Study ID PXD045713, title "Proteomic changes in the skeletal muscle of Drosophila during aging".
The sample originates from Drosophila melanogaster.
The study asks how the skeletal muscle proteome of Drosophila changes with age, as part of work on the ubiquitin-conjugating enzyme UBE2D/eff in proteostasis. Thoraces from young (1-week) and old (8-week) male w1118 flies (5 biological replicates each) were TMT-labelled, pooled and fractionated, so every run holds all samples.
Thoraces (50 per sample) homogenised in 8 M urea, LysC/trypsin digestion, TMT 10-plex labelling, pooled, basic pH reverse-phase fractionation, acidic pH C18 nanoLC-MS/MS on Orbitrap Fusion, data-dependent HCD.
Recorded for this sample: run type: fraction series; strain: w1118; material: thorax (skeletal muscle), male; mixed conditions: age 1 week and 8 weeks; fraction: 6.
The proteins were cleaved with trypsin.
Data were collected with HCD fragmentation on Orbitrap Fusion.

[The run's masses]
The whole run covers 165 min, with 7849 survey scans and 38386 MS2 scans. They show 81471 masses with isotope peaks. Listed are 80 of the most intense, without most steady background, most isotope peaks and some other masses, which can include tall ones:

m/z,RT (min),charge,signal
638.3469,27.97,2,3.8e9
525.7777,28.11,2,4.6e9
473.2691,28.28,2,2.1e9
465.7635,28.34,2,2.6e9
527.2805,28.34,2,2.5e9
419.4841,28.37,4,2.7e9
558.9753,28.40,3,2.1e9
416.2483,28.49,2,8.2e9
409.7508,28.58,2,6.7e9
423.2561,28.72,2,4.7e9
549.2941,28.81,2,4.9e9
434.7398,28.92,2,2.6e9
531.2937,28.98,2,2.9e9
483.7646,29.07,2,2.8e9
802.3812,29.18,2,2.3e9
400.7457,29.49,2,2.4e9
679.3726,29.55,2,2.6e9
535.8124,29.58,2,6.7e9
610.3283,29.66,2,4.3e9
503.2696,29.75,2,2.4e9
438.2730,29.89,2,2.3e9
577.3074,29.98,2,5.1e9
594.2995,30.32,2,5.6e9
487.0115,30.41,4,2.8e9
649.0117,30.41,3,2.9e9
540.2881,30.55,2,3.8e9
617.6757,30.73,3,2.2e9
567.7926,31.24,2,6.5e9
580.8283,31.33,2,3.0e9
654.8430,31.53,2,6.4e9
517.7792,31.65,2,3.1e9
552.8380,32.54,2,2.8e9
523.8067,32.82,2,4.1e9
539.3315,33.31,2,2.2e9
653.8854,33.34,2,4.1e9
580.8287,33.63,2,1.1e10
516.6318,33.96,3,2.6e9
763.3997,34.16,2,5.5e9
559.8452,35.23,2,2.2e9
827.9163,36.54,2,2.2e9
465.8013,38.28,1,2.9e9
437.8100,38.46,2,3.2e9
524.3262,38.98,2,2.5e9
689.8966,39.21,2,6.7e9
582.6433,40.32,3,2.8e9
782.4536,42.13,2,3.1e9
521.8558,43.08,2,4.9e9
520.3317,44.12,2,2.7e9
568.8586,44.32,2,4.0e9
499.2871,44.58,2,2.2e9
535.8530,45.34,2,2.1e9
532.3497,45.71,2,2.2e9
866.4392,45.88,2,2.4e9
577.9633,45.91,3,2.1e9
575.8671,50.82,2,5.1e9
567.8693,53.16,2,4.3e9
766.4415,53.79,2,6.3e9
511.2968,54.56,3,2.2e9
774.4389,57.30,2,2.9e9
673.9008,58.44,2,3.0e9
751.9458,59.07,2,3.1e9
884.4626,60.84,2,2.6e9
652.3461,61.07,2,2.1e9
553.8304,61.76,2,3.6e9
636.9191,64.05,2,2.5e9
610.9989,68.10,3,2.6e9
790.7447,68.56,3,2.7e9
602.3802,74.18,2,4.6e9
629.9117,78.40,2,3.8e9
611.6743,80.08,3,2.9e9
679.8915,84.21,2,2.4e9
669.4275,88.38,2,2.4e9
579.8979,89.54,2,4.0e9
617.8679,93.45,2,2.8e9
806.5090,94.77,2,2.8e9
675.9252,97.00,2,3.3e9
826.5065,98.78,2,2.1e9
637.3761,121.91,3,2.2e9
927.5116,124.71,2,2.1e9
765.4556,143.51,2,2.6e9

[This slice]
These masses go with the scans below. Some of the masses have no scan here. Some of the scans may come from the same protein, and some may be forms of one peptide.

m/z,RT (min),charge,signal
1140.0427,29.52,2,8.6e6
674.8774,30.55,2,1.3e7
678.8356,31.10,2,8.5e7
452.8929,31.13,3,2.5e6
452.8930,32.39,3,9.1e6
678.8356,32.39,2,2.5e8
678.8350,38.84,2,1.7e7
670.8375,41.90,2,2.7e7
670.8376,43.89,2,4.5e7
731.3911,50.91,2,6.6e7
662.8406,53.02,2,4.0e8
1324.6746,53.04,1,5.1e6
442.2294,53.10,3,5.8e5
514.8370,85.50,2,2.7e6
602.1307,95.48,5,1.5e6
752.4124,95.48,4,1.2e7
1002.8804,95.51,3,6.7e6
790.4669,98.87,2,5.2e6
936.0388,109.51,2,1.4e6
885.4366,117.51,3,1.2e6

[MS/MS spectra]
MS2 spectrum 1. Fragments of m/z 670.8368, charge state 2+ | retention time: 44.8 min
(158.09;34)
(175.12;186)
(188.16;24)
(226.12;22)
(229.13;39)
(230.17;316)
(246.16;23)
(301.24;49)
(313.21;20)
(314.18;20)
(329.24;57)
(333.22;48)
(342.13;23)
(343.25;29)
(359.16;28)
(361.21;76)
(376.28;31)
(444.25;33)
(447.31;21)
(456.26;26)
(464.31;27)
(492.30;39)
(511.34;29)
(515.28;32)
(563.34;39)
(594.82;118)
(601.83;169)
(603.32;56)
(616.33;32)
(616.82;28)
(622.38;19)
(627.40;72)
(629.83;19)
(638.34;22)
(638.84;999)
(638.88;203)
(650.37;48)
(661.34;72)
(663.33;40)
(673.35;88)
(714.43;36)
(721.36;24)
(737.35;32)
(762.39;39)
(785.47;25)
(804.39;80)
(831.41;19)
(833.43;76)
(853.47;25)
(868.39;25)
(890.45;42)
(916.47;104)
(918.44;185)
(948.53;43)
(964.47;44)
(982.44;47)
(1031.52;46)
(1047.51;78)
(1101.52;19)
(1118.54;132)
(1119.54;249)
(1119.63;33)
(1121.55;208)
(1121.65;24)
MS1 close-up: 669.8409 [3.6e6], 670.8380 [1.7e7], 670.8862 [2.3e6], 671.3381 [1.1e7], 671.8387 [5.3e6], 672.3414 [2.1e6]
Candidates, best first:
- [TMT6plex]-M[Oxidation]MATGMNIAR, tentative, 45%
- [TMT6plex]-MM[Oxidation]ATGMNIAR, tentative, 45%
Ions assigned under the best match:
y1-17 158.09
y1 175.12
y2-17 229.13
whole tag 230.17
y2 246.16
b2-64 444.25
y4-17 456.26
b3-64 515.28
b4-64 616.33
parent-64^2+ 638.84
y6 661.34
b5-64 673.35
b5 737.35
y7 762.39
b6-64 804.39
y8 833.43
b6 868.39
b7-64 918.44
y9 964.47
b7 982.44
b8-64 1031.52

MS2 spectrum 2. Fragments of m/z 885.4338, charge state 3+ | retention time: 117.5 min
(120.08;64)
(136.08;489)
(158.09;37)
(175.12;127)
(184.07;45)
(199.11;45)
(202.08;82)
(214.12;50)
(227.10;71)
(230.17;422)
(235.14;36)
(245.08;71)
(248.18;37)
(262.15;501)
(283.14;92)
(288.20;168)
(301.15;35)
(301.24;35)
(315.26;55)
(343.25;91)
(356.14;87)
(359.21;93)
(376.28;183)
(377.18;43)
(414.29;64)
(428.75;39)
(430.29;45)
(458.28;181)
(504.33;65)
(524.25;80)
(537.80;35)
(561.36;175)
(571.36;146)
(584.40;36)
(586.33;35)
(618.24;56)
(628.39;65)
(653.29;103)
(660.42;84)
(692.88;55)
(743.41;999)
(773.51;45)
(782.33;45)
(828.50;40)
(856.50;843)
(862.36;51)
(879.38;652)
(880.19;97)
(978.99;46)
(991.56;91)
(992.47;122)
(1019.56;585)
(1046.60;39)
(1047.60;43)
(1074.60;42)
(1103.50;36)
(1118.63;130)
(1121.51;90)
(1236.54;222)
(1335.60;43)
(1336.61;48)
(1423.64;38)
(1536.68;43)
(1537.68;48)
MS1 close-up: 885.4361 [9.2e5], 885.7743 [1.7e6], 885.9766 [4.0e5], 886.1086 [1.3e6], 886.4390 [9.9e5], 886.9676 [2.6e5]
Candidates, best first:
- [TMT6plex]-EVLGDLYVNSVDELPEEFDSR, fairly confident, 90%
Ions assigned:
Imm-F 120.08
Imm-Y 136.08
y1-17 158.09
y1 175.12
internal-NS-18 184.07
internal-PE-28 199.11
internal-NS 202.08
internal-VN 214.12
internal-PE 227.10
whole tag 230.17
internal-DE 245.08
y2 262.15
internal-VNS-18 283.14
internal-VNS 301.15
internal-PEE 356.14
b1 359.21
y3 377.18
a2 430.29
b2 458.28
y4 524.25
b3 571.36
internal-PEEFD 618.24
b4 628.39
y5 653.29
b5 743.41
y6 782.33
a6 828.50
b6 856.50
y7-17 862.36
y7 879.38
a7 991.56
y8 992.47
b7 1019.56
y9-18 1103.50
b8 1118.63
y9 1121.51
y10 1236.54
y11 1335.60
y11 iso1 1336.61
y13 1536.68
y13 iso1 1537.68

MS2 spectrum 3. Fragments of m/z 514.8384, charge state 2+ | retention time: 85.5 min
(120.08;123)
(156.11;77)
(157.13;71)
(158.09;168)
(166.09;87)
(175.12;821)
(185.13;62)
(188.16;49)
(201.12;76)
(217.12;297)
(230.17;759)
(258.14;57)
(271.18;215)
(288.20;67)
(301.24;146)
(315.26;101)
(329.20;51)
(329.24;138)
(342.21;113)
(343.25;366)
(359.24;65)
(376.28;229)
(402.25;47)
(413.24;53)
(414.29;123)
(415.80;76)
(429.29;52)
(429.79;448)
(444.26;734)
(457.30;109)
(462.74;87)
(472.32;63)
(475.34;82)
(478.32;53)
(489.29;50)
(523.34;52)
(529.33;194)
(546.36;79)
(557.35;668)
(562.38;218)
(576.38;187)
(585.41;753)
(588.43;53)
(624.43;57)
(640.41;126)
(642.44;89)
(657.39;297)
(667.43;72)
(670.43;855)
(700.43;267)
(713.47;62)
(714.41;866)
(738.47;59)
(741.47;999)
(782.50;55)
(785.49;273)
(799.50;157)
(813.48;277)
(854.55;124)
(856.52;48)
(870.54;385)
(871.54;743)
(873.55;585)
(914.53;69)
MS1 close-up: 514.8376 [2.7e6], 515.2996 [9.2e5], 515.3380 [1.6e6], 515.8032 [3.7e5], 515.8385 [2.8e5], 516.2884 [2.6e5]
Candidates, best first:
- [TMT6plex]-VDLLALR, fairly confident, 95%
Ions assigned:
internal-LA-28 157.13
y1-17 158.09
y1 175.12
internal-LA 185.13
whole tag 230.17
y2-17 271.18
y2 288.20
a1 301.24
b1 329.24
y3-17 342.21
y3 359.24
internal-DLLA 413.24
b2 444.26
y4 472.32
b3 557.35
y5 585.41
a4 642.44
b4 670.43
y6 700.43
a5 713.47
b5 741.47
b6 854.55

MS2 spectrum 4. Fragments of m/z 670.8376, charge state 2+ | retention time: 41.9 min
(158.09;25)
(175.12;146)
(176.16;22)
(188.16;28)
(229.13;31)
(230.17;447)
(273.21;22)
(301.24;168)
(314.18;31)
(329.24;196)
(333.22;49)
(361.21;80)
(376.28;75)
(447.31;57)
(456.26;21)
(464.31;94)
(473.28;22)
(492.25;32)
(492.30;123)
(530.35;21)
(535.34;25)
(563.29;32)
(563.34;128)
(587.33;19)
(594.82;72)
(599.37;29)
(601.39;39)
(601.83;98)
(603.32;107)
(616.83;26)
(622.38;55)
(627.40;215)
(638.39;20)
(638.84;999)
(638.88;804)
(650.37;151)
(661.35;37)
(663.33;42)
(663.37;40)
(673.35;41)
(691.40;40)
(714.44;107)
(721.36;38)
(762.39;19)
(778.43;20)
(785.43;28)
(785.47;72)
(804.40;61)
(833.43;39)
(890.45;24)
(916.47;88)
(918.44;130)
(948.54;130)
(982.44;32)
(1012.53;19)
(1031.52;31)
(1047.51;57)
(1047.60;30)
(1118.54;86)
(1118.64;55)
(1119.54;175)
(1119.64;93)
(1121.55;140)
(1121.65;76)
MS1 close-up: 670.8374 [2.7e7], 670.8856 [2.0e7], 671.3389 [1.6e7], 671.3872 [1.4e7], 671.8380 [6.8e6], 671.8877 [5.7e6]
Candidates, best first:
- [TMT6plex]-MM[Oxidation]ATGMNIAR, tentative, 55%
- [TMT6plex]-MMATGM[Oxidation]NIAR, doubtful, 30%
- none of these, doubtful, 15%
Ions assigned under the best match:
y1-17 158.09
y1 175.12
y2-17 229.13
whole tag 230.17
a1 333.22
b1 361.21
y4-17 456.26
y4 473.28
parent-64^2+ 638.84
y6 661.35
b5-64 673.35
y7 762.39
b6-64 804.40
y8 833.43
y9-64 916.47
b7-64 918.44
b7 982.44
b8-64 1031.52
Probably mixed in: [TMT6plex]-VYASPM[Oxidation]AK[TMT6plex] (2+, m/z 670.89): y1 376.28, y2 447.31, b2 492.30, b3 563.34, b4 650.37, y4 691.40, y5 778.43, y7 1012.53

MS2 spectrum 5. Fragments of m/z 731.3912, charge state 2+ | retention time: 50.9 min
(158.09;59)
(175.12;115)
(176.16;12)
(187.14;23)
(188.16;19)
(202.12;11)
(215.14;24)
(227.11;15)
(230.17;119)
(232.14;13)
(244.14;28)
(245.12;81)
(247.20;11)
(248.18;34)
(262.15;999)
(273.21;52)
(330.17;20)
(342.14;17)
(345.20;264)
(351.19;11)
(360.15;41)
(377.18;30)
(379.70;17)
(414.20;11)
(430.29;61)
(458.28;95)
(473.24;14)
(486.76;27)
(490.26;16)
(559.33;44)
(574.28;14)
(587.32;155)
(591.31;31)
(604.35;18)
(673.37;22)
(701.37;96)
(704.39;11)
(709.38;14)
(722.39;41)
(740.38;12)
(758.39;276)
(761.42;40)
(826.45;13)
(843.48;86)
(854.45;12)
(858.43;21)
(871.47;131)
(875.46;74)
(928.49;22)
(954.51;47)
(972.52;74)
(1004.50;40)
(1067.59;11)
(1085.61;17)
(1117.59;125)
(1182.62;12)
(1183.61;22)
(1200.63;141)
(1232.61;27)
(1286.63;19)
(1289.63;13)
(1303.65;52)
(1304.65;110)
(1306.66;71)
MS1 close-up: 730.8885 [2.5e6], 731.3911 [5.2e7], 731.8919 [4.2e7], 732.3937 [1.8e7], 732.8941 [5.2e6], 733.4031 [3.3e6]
Candidates, best first:
- [TMT6plex]-DLENGITLDSR, confident, 99%
Ions assigned:
y1-17 158.09
y1 175.12
internal-IT-28 187.14
internal-IT 215.14
whole tag 230.17
y2-18 244.14
y2-17 245.12
y2 262.15
internal-TLD 330.17
b1 345.20
y3-17 360.15
y3 377.18
internal-LENG 414.20
a2 430.29
b2 458.28
y4-17 473.24
y4 490.26
a3 559.33
y5-17 574.28
b3 587.32
y5 591.31
a4 673.37
b4 701.37
y6 704.39
parent-18^2+ 722.39
b5-18 740.38
b5 758.39
y7 761.42
a6 843.48
b6-17 854.45
y8-17 858.43
b6 871.47
y8 875.46
b7-18 954.51
b7 972.52
y9 1004.50
b8-18 1067.59
b8 1085.61
y10 1117.59
b9-18 1182.62
b9-17 1183.61
b9 1200.63

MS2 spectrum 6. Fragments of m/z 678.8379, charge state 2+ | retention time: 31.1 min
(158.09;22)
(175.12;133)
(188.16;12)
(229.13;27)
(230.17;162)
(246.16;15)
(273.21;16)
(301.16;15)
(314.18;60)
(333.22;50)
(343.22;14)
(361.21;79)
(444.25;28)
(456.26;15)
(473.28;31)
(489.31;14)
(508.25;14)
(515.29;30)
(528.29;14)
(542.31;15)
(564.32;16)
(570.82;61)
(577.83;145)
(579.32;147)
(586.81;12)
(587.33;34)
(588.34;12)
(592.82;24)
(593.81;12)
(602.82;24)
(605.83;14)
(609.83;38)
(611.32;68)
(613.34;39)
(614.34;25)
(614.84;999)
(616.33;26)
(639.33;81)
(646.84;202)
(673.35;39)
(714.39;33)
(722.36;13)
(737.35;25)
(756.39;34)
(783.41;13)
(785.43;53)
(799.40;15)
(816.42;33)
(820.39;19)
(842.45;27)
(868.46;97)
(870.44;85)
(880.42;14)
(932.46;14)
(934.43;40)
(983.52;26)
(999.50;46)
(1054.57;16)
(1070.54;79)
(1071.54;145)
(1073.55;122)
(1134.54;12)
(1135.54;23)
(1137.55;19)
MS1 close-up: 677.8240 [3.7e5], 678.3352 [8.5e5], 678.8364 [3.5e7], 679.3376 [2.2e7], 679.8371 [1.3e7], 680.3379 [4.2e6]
Candidates, best first:
- [TMT6plex]-MM[Oxidation]ATGM[Oxidation]NIAR, fairly confident, 90%
Ions assigned:
y1-17 158.09
y1 175.12
y2-17 229.13
whole tag 230.17
y2 246.16
a1 333.22
b1 361.21
b2-64 444.25
y4-17 456.26
y4 473.28
b2 508.25
b3-64 515.29
y6-64 613.34
b4-64 616.33
parent-64^2+ 646.84
b5-64 673.35
y7-64 714.39
b5 737.35
y8-64 785.43
b6-64 820.39
y9-64 932.46
b7-64 934.43

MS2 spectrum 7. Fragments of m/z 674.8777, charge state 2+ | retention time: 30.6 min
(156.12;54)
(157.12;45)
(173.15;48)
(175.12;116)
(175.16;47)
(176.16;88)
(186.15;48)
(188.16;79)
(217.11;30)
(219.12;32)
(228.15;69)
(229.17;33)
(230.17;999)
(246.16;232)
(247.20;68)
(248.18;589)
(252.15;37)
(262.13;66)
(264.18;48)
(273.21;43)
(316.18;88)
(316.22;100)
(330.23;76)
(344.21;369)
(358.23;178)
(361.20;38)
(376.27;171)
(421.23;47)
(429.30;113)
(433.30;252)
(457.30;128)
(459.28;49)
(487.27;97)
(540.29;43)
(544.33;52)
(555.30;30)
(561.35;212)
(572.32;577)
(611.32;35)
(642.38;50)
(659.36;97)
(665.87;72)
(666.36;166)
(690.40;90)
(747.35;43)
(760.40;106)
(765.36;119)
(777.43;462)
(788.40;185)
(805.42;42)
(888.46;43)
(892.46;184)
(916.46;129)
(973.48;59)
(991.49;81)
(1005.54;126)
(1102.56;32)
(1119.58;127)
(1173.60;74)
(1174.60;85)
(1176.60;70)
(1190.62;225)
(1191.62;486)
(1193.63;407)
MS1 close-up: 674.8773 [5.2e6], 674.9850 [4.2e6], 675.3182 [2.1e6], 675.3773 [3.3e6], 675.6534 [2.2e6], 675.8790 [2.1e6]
Candidates, best first:
- [TMT6plex]-NLDSEQGK[TMT6plex], confident, 99%
Ions assigned:
whole tag 230.17
a1 316.22
b1 344.21
y1 376.27
a2 429.30
y2 433.30
b2 457.30
a3 544.33
b3-17 555.30
y3 561.35
b3 572.32
b4 659.36
parent-18^2+ 665.87
parent-17^2+ 666.36
y4 690.40
y5-17 760.40
y5 777.43
b5 788.40
a6 888.46
y6 892.46
b6 916.46
b7 973.48
y7 1005.54

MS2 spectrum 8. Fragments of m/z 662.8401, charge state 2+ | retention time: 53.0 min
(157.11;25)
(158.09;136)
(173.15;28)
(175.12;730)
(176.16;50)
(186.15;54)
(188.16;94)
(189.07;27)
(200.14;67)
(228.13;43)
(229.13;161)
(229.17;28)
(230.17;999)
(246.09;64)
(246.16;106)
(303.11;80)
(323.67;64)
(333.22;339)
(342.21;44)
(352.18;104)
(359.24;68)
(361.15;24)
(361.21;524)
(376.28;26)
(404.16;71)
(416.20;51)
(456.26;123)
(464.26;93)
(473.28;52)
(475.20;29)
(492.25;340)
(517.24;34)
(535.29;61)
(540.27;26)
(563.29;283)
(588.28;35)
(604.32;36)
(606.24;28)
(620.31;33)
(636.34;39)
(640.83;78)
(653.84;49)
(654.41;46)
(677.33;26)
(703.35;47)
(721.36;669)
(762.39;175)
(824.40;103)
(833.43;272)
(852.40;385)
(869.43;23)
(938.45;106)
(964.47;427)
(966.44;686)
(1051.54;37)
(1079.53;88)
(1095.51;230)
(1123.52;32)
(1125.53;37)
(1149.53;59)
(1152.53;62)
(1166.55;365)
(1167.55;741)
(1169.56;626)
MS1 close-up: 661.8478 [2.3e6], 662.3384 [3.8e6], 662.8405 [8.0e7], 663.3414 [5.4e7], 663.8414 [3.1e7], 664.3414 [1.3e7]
Compared with scan 6, this peptide measures about 32.00 Da lighter. The peaks in common include that scan's b1, y1, y2 and y4.
Candidates, best first:
- [TMT6plex]-MMATGMNIAR, confident, 99%
Ions assigned:
y1-18 157.11
y1-17 158.09
y1 175.12
internal-GM 189.07
internal-NI-28 200.14
internal-NI 228.13
y2-17 229.13
whole tag 230.17
internal-MN 246.09
y2 246.16
internal-GMN 303.11
a1 333.22
y3-17 342.21
y3 359.24
internal-MATG 361.15
b1 361.21
internal-TGMN 404.16
internal-GMNI 416.20
y4-17 456.26
a2 464.26
y4 473.28
b2 492.25
a3 535.29
b3 563.29
y5 604.32
parent-18^2+ 653.84
b5-18 703.35
b5 721.36
y7 762.39
a6 824.40
y8 833.43
b6 852.40
a7 938.45
y9 964.47
b7 966.44
a8 1051.54
b8 1079.53

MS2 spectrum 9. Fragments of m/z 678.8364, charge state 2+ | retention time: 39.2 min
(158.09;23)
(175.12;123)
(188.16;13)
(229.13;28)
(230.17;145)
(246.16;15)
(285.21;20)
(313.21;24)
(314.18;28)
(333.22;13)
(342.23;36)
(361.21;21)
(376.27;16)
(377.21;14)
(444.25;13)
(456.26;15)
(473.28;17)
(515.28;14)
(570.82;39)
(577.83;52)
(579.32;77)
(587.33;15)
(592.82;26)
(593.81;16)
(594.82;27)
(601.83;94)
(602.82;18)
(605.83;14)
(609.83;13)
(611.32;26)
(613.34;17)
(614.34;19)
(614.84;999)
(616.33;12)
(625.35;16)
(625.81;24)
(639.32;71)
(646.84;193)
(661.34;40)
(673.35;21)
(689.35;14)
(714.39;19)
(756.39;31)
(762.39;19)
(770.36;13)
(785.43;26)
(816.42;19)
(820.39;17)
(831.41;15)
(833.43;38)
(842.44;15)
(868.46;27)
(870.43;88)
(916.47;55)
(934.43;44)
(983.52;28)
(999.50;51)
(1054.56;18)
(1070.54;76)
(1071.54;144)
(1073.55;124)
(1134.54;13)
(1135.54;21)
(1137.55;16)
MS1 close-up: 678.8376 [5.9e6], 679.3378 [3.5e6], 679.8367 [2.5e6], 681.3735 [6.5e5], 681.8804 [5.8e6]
Same precursor as scan 6, but 8 min later. A modification may sit on another residue here, which would move the fragments between the two sites. Recurring here: that scan's y1, y2 and y4.
Candidates, best first:
- [TMT6plex]-M[Oxidation]M[Oxidation]ATGMNIAR, fairly confident, 90%
Ions assigned:
y1-17 158.09
y1 175.12
y2-17 229.13
whole tag 230.17
y2 246.16
b1 377.21
y4-17 456.26
y4 473.28
parent-64^2+ 646.84
y6 661.34
b5-64 689.35
y7 762.39
b6-64 820.39
y8 833.43
y9-64 916.47
b7-64 934.43

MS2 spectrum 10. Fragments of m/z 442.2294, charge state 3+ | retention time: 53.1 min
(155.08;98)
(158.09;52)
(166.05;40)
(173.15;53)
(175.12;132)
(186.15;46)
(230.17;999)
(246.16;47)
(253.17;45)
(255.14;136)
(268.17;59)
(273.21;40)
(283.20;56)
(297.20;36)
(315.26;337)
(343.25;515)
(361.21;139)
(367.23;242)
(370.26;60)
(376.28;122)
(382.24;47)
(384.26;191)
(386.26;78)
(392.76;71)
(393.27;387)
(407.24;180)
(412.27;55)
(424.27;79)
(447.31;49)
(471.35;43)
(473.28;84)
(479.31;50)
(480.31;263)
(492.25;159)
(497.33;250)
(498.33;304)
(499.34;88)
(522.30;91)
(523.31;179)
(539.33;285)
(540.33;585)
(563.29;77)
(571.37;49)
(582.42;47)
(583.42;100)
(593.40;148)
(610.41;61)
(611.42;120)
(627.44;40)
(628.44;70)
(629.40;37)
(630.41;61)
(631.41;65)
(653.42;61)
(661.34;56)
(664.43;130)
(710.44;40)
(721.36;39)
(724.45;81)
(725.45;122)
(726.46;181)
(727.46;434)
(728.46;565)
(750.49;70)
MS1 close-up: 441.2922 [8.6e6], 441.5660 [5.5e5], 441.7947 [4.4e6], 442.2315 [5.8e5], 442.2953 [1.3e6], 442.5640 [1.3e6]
The same neutral mass as scan 8, at another charge and at about the same time. Shared peaks include scan 8's b1, b2, b3, b5, y1, y2 and y4.
Candidates, best first:
- [TMT6plex]-MMATGMNIAR, fairly confident, 90%
Ions assigned:
y1-17 158.09
y1 175.12
whole tag 230.17
y2 246.16
b1 361.21
y4 473.28
b2 492.25
b3 563.29
y6 661.34
b5 721.36

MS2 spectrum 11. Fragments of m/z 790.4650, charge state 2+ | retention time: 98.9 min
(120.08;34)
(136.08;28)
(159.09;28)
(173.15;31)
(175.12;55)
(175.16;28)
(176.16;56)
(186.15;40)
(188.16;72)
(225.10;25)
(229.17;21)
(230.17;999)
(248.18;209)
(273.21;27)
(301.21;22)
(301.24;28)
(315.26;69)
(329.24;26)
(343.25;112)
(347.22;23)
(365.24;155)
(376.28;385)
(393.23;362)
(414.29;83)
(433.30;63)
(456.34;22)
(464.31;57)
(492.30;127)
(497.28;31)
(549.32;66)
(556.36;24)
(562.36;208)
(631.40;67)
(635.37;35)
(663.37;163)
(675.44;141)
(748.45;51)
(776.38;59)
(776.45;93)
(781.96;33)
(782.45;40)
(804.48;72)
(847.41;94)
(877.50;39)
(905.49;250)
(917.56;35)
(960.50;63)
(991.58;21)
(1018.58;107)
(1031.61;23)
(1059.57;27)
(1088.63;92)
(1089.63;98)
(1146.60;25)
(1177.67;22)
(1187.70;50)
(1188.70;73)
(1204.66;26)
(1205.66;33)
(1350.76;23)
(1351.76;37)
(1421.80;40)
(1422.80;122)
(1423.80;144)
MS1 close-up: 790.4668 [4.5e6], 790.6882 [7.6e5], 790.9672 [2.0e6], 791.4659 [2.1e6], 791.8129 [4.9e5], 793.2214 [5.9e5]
Candidates, best first:
- [TMT6plex]-YVGNLELWK[TMT6plex], confident, 99%
Ions assigned:
Imm-Y 136.08
Imm-W 159.09
whole tag 230.17
a1 365.24
y1 376.28
b1 393.23
a2 464.31
b2 492.30
b3 549.32
y2 562.36
a4 635.37
b4 663.37
y3 675.44
a5 748.45
b5 776.45
parent-17^2+ 781.96
parent-17^2+ iso1 782.45
y4 804.48
a6 877.50
b6 905.49
y5 917.56
b7 1018.58
y6 1031.61
y7 1088.63
y7 iso1 1089.63
y8 1187.70
y8 iso1 1188.70
b8 1204.66
b8 iso1 1205.66

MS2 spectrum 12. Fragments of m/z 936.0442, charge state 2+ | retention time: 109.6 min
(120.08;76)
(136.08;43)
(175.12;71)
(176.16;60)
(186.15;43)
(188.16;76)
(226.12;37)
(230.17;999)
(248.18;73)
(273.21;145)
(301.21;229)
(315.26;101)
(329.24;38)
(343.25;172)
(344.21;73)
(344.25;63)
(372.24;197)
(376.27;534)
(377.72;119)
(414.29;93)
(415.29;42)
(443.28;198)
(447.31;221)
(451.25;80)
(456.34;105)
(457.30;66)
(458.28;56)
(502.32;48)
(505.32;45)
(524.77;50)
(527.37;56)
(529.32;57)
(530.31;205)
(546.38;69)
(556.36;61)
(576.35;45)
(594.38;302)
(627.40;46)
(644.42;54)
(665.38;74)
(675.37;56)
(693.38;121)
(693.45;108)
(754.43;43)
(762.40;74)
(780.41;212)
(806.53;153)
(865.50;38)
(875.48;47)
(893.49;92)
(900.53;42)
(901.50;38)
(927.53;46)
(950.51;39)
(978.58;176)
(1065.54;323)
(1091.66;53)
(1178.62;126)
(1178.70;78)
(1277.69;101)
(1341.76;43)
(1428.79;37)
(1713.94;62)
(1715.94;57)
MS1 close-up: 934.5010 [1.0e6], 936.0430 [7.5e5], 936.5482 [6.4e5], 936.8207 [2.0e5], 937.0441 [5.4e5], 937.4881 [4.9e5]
Candidates, best first:
- [TMT6plex]-AAASYSIGDLVFAK[TMT6plex], fairly confident, 90%
Ions assigned:
Imm-F 120.08
Imm-Y 136.08
whole tag 230.17
a1 273.21
b1 301.21
a2 344.25
b2 372.24
y1 376.27
a3 415.29
b3 443.28
y2 447.31
a4 502.32
b4 530.31
y3 594.38
a5 665.38
b5-18 675.37
b5 693.38
y4 693.45
b6-18 762.40
b6 780.41
y5 806.53
a7 865.50
b7-18 875.48
b7 893.49
b8 950.51
y7 978.58
b9 1065.54
y8 1091.66
b10 1178.62
y9 1178.70
b11 1277.69
y10 1341.76
y11 1428.79

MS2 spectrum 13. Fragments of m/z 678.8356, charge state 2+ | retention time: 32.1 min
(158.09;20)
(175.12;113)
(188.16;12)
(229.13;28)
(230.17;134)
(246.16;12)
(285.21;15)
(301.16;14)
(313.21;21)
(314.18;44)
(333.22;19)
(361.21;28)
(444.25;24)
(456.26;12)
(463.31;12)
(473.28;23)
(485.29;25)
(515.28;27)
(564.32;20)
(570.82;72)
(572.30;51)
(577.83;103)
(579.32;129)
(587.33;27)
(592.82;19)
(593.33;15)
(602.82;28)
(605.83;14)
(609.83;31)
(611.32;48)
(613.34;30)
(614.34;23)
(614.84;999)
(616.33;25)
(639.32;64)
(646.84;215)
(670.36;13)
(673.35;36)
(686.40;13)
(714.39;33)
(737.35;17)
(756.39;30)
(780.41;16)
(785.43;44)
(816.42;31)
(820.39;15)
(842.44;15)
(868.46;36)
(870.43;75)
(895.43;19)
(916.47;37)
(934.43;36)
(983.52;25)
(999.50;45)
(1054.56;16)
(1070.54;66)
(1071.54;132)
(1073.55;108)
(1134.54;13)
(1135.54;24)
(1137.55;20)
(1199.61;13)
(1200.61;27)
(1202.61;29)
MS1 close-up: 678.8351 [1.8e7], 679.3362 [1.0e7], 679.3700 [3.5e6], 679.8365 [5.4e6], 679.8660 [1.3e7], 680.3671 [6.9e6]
The same precursor as scan 9, but 7 min earlier. A modification may sit on another residue here, which would move the fragments between the two sites. Shared peaks include that scan's y1, y2 and y4.
Candidates, best first:
- [TMT6plex]-MM[Oxidation]ATGM[Oxidation]NIAR, fairly confident, 85%
- none of these, doubtful, 15%
Ions assigned:
y1-17 158.09
y1 175.12
y2-17 229.13
whole tag 230.17
y2 246.16
a1 333.22
b1 361.21
b2-64 444.25
y4-17 456.26
y4 473.28
b3-64 515.28
y6-64 613.34
b4-64 616.33
parent-64^2+ 646.84
b5-64 673.35
y7-64 714.39
b5 737.35
y8-64 785.43
b6-64 820.39
b7-64 934.43

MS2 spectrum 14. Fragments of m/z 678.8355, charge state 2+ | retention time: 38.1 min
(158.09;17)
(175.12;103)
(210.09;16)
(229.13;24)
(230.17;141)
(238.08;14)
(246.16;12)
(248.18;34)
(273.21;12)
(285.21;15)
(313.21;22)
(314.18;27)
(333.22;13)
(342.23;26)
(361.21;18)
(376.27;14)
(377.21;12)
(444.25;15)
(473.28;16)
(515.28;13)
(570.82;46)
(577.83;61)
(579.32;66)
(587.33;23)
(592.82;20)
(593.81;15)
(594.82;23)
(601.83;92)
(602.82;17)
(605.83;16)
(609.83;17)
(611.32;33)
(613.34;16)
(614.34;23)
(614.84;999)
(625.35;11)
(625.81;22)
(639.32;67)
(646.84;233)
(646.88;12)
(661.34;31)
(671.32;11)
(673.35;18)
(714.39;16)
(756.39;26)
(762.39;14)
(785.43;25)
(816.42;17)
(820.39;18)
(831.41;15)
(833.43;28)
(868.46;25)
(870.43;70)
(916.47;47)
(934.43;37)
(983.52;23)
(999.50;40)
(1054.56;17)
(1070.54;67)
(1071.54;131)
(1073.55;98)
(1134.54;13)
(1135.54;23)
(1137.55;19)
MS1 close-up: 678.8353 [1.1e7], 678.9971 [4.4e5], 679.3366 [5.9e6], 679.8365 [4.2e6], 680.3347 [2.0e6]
The same precursor as scan 13, but 6 min later. A modification may sit on another residue here, which would move the fragments between the two sites. The peaks in common include scan 13's y1, y2 and y4.
Candidates, best first:
- [TMT6plex]-M[Oxidation]M[Oxidation]ATGMNIAR, fairly confident, 90%
Ions assigned:
y1-17 158.09
y1 175.12
y2-17 229.13
whole tag 230.17
y2 246.16
b1 377.21
y4 473.28
parent-64^2+ 646.84
y6 661.34
y7 762.39
b6-64 820.39
y8 833.43
y9-64 916.47
b7-64 934.43

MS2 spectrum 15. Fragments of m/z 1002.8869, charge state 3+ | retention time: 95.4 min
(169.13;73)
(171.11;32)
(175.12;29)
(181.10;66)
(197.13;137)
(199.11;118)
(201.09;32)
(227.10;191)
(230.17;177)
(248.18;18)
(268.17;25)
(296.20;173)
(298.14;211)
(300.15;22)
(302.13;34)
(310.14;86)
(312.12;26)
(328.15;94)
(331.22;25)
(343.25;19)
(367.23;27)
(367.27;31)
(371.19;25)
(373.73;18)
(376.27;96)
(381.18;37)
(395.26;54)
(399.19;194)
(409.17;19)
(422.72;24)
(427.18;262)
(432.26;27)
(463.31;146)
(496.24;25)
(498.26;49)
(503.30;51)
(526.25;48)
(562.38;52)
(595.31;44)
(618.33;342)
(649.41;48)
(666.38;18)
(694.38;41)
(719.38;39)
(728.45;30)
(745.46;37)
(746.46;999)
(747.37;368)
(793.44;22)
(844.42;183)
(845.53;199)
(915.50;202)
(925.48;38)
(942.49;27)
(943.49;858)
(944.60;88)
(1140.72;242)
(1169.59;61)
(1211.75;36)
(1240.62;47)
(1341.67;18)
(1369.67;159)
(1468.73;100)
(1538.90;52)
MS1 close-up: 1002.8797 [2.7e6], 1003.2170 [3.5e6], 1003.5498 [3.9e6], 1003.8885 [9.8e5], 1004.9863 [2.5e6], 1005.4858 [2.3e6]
Candidates, best first:
- [TMT6plex]-TTADEPVPEAEVPTEAPVVVPSVSK[TMT6plex], fairly confident, 90%
Ions assigned:
internal-PV-28 169.13
internal-PT-28 171.11
internal-PT-18 181.10
internal-PV 197.13
internal-PT 199.11
internal-EA 201.09
internal-EP 227.10
whole tag 230.17
internal-APV 268.17
internal-PVV 296.20
internal-PEA 298.14
internal-AEV 300.15
internal-TEA 302.13
internal-PTE-18 310.14
internal-PTE 328.15
b1 331.22
internal-APVV 367.23
internal-PSVS 371.19
y5^2+ 373.73
y1 376.27
internal-PVVV 395.26
internal-PTEA 399.19
internal-PEAE 427.18
b2 432.26
y2 463.31
internal-PTEAP 496.24
b3 503.30
internal-PEAEV 526.25
y3 562.38
internal-PTEAPV 595.31
b4 618.33
y4 649.41
a5 719.38
y5-18 728.45
y5 746.46
b5 747.37
b6 844.42
y6 845.53
a7 915.50
b7-18 925.48
b7 943.49
y7 944.60
y9 1140.72
b9 1169.59
y10 1211.75
b10 1240.62
a11 1341.67
b11 1369.67
b12 1468.73
y13 1538.90

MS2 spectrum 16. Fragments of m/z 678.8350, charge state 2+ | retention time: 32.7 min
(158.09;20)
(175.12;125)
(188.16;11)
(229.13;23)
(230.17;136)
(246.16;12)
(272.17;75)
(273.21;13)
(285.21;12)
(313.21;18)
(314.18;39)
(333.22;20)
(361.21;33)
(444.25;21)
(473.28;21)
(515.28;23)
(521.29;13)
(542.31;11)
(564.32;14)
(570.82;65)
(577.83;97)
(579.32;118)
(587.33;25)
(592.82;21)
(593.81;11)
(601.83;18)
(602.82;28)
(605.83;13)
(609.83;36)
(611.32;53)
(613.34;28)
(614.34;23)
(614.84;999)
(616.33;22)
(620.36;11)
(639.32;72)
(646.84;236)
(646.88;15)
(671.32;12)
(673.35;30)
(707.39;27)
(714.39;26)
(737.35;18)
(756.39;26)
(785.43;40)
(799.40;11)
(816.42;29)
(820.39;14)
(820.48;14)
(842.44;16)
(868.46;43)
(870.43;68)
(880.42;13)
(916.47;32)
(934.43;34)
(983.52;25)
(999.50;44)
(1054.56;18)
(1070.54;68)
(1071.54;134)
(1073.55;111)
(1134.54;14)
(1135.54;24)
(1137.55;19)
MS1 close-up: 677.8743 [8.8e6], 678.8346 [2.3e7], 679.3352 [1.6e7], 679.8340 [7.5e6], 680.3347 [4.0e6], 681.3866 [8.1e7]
Same precursor as scan 14, but 5 min earlier. A modification may sit on another residue here, which would move the fragments between the two sites. Recurring here: that scan's y1, y2 and y4.
Candidates, best first:
- [TMT6plex]-MM[Oxidation]ATGM[Oxidation]NIAR, fairly confident, 85%
- [TMT6plex]-M[Oxidation]MATGM[Oxidation]NIAR, doubtful, 5%
Ions assigned under the best match:
y1-17 158.09
y1 175.12
y2-17 229.13
whole tag 230.17
y2 246.16
a1 333.22
b1 361.21
b2-64 444.25
y4 473.28
b3-64 515.28
y6-64 613.34
b4-64 616.33
parent-64^2+ 646.84
b5-64 673.35
y7-64 714.39
b5 737.35
y8-64 785.43
b6-64 820.39
b7-64 934.43

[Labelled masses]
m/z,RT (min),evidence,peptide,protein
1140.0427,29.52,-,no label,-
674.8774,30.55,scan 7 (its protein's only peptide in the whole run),[TMT6plex]-NLDSEQGK[TMT6plex],dNAT1 (rests on one peptide)
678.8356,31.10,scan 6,[TMT6plex]-MM[Oxidation]ATGM[Oxidation]NIAR,Pyk
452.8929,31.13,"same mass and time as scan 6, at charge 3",[TMT6plex]-MM[Oxidation]ATGM[Oxidation]NIAR,Pyk
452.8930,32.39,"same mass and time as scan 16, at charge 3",[TMT6plex]-MM[Oxidation]ATGM[Oxidation]NIAR (site uncertain),Pyk
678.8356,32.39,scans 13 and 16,[TMT6plex]-MM[Oxidation]ATGM[Oxidation]NIAR,Pyk
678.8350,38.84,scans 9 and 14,[TMT6plex]-M[Oxidation]M[Oxidation]ATGMNIAR,Pyk
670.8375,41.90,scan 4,[TMT6plex]-MM[Oxidation]ATGMNIAR (site uncertain),Pyk
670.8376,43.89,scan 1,[TMT6plex]-M[Oxidation]MATGMNIAR (site uncertain),Pyk
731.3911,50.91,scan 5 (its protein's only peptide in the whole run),[TMT6plex]-DLENGITLDSR,IP16508p (A1Z9B5) (rests on one peptide)
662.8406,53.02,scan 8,[TMT6plex]-MMATGMNIAR,Pyk
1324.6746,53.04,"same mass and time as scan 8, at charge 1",[TMT6plex]-MMATGMNIAR,Pyk
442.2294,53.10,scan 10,[TMT6plex]-MMATGMNIAR,Pyk
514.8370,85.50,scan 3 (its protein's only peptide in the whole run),[TMT6plex]-VDLLALR,4E-T (rests on one peptide)
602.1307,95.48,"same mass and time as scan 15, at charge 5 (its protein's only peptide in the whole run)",[TMT6plex]-TTADEPVPEAEVPTEAPVVVPSVSK[TMT6plex],ens (rests on one peptide)
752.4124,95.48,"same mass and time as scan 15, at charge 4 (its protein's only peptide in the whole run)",[TMT6plex]-TTADEPVPEAEVPTEAPVVVPSVSK[TMT6plex],ens (rests on one peptide)
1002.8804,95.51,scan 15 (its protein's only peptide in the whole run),[TMT6plex]-TTADEPVPEAEVPTEAPVVVPSVSK[TMT6plex],ens (rests on one peptide)
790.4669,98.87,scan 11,[TMT6plex]-YVGNLELWK[TMT6plex],Jasper
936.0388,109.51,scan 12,[TMT6plex]-AAASYSIGDLVFAK[TMT6plex],Jasper
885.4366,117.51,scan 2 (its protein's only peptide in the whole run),[TMT6plex]-EVLGDLYVNSVDELPEEFDSR,CtsB (rests on one peptide)

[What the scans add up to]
- Scans 11 and 12: 2 peptides of JIL-1 anchoring and stabilizing protein, isoform A (Jasper, Q9VAA9). These scans cover residues 6-19 and 377-385 of its 475 residues.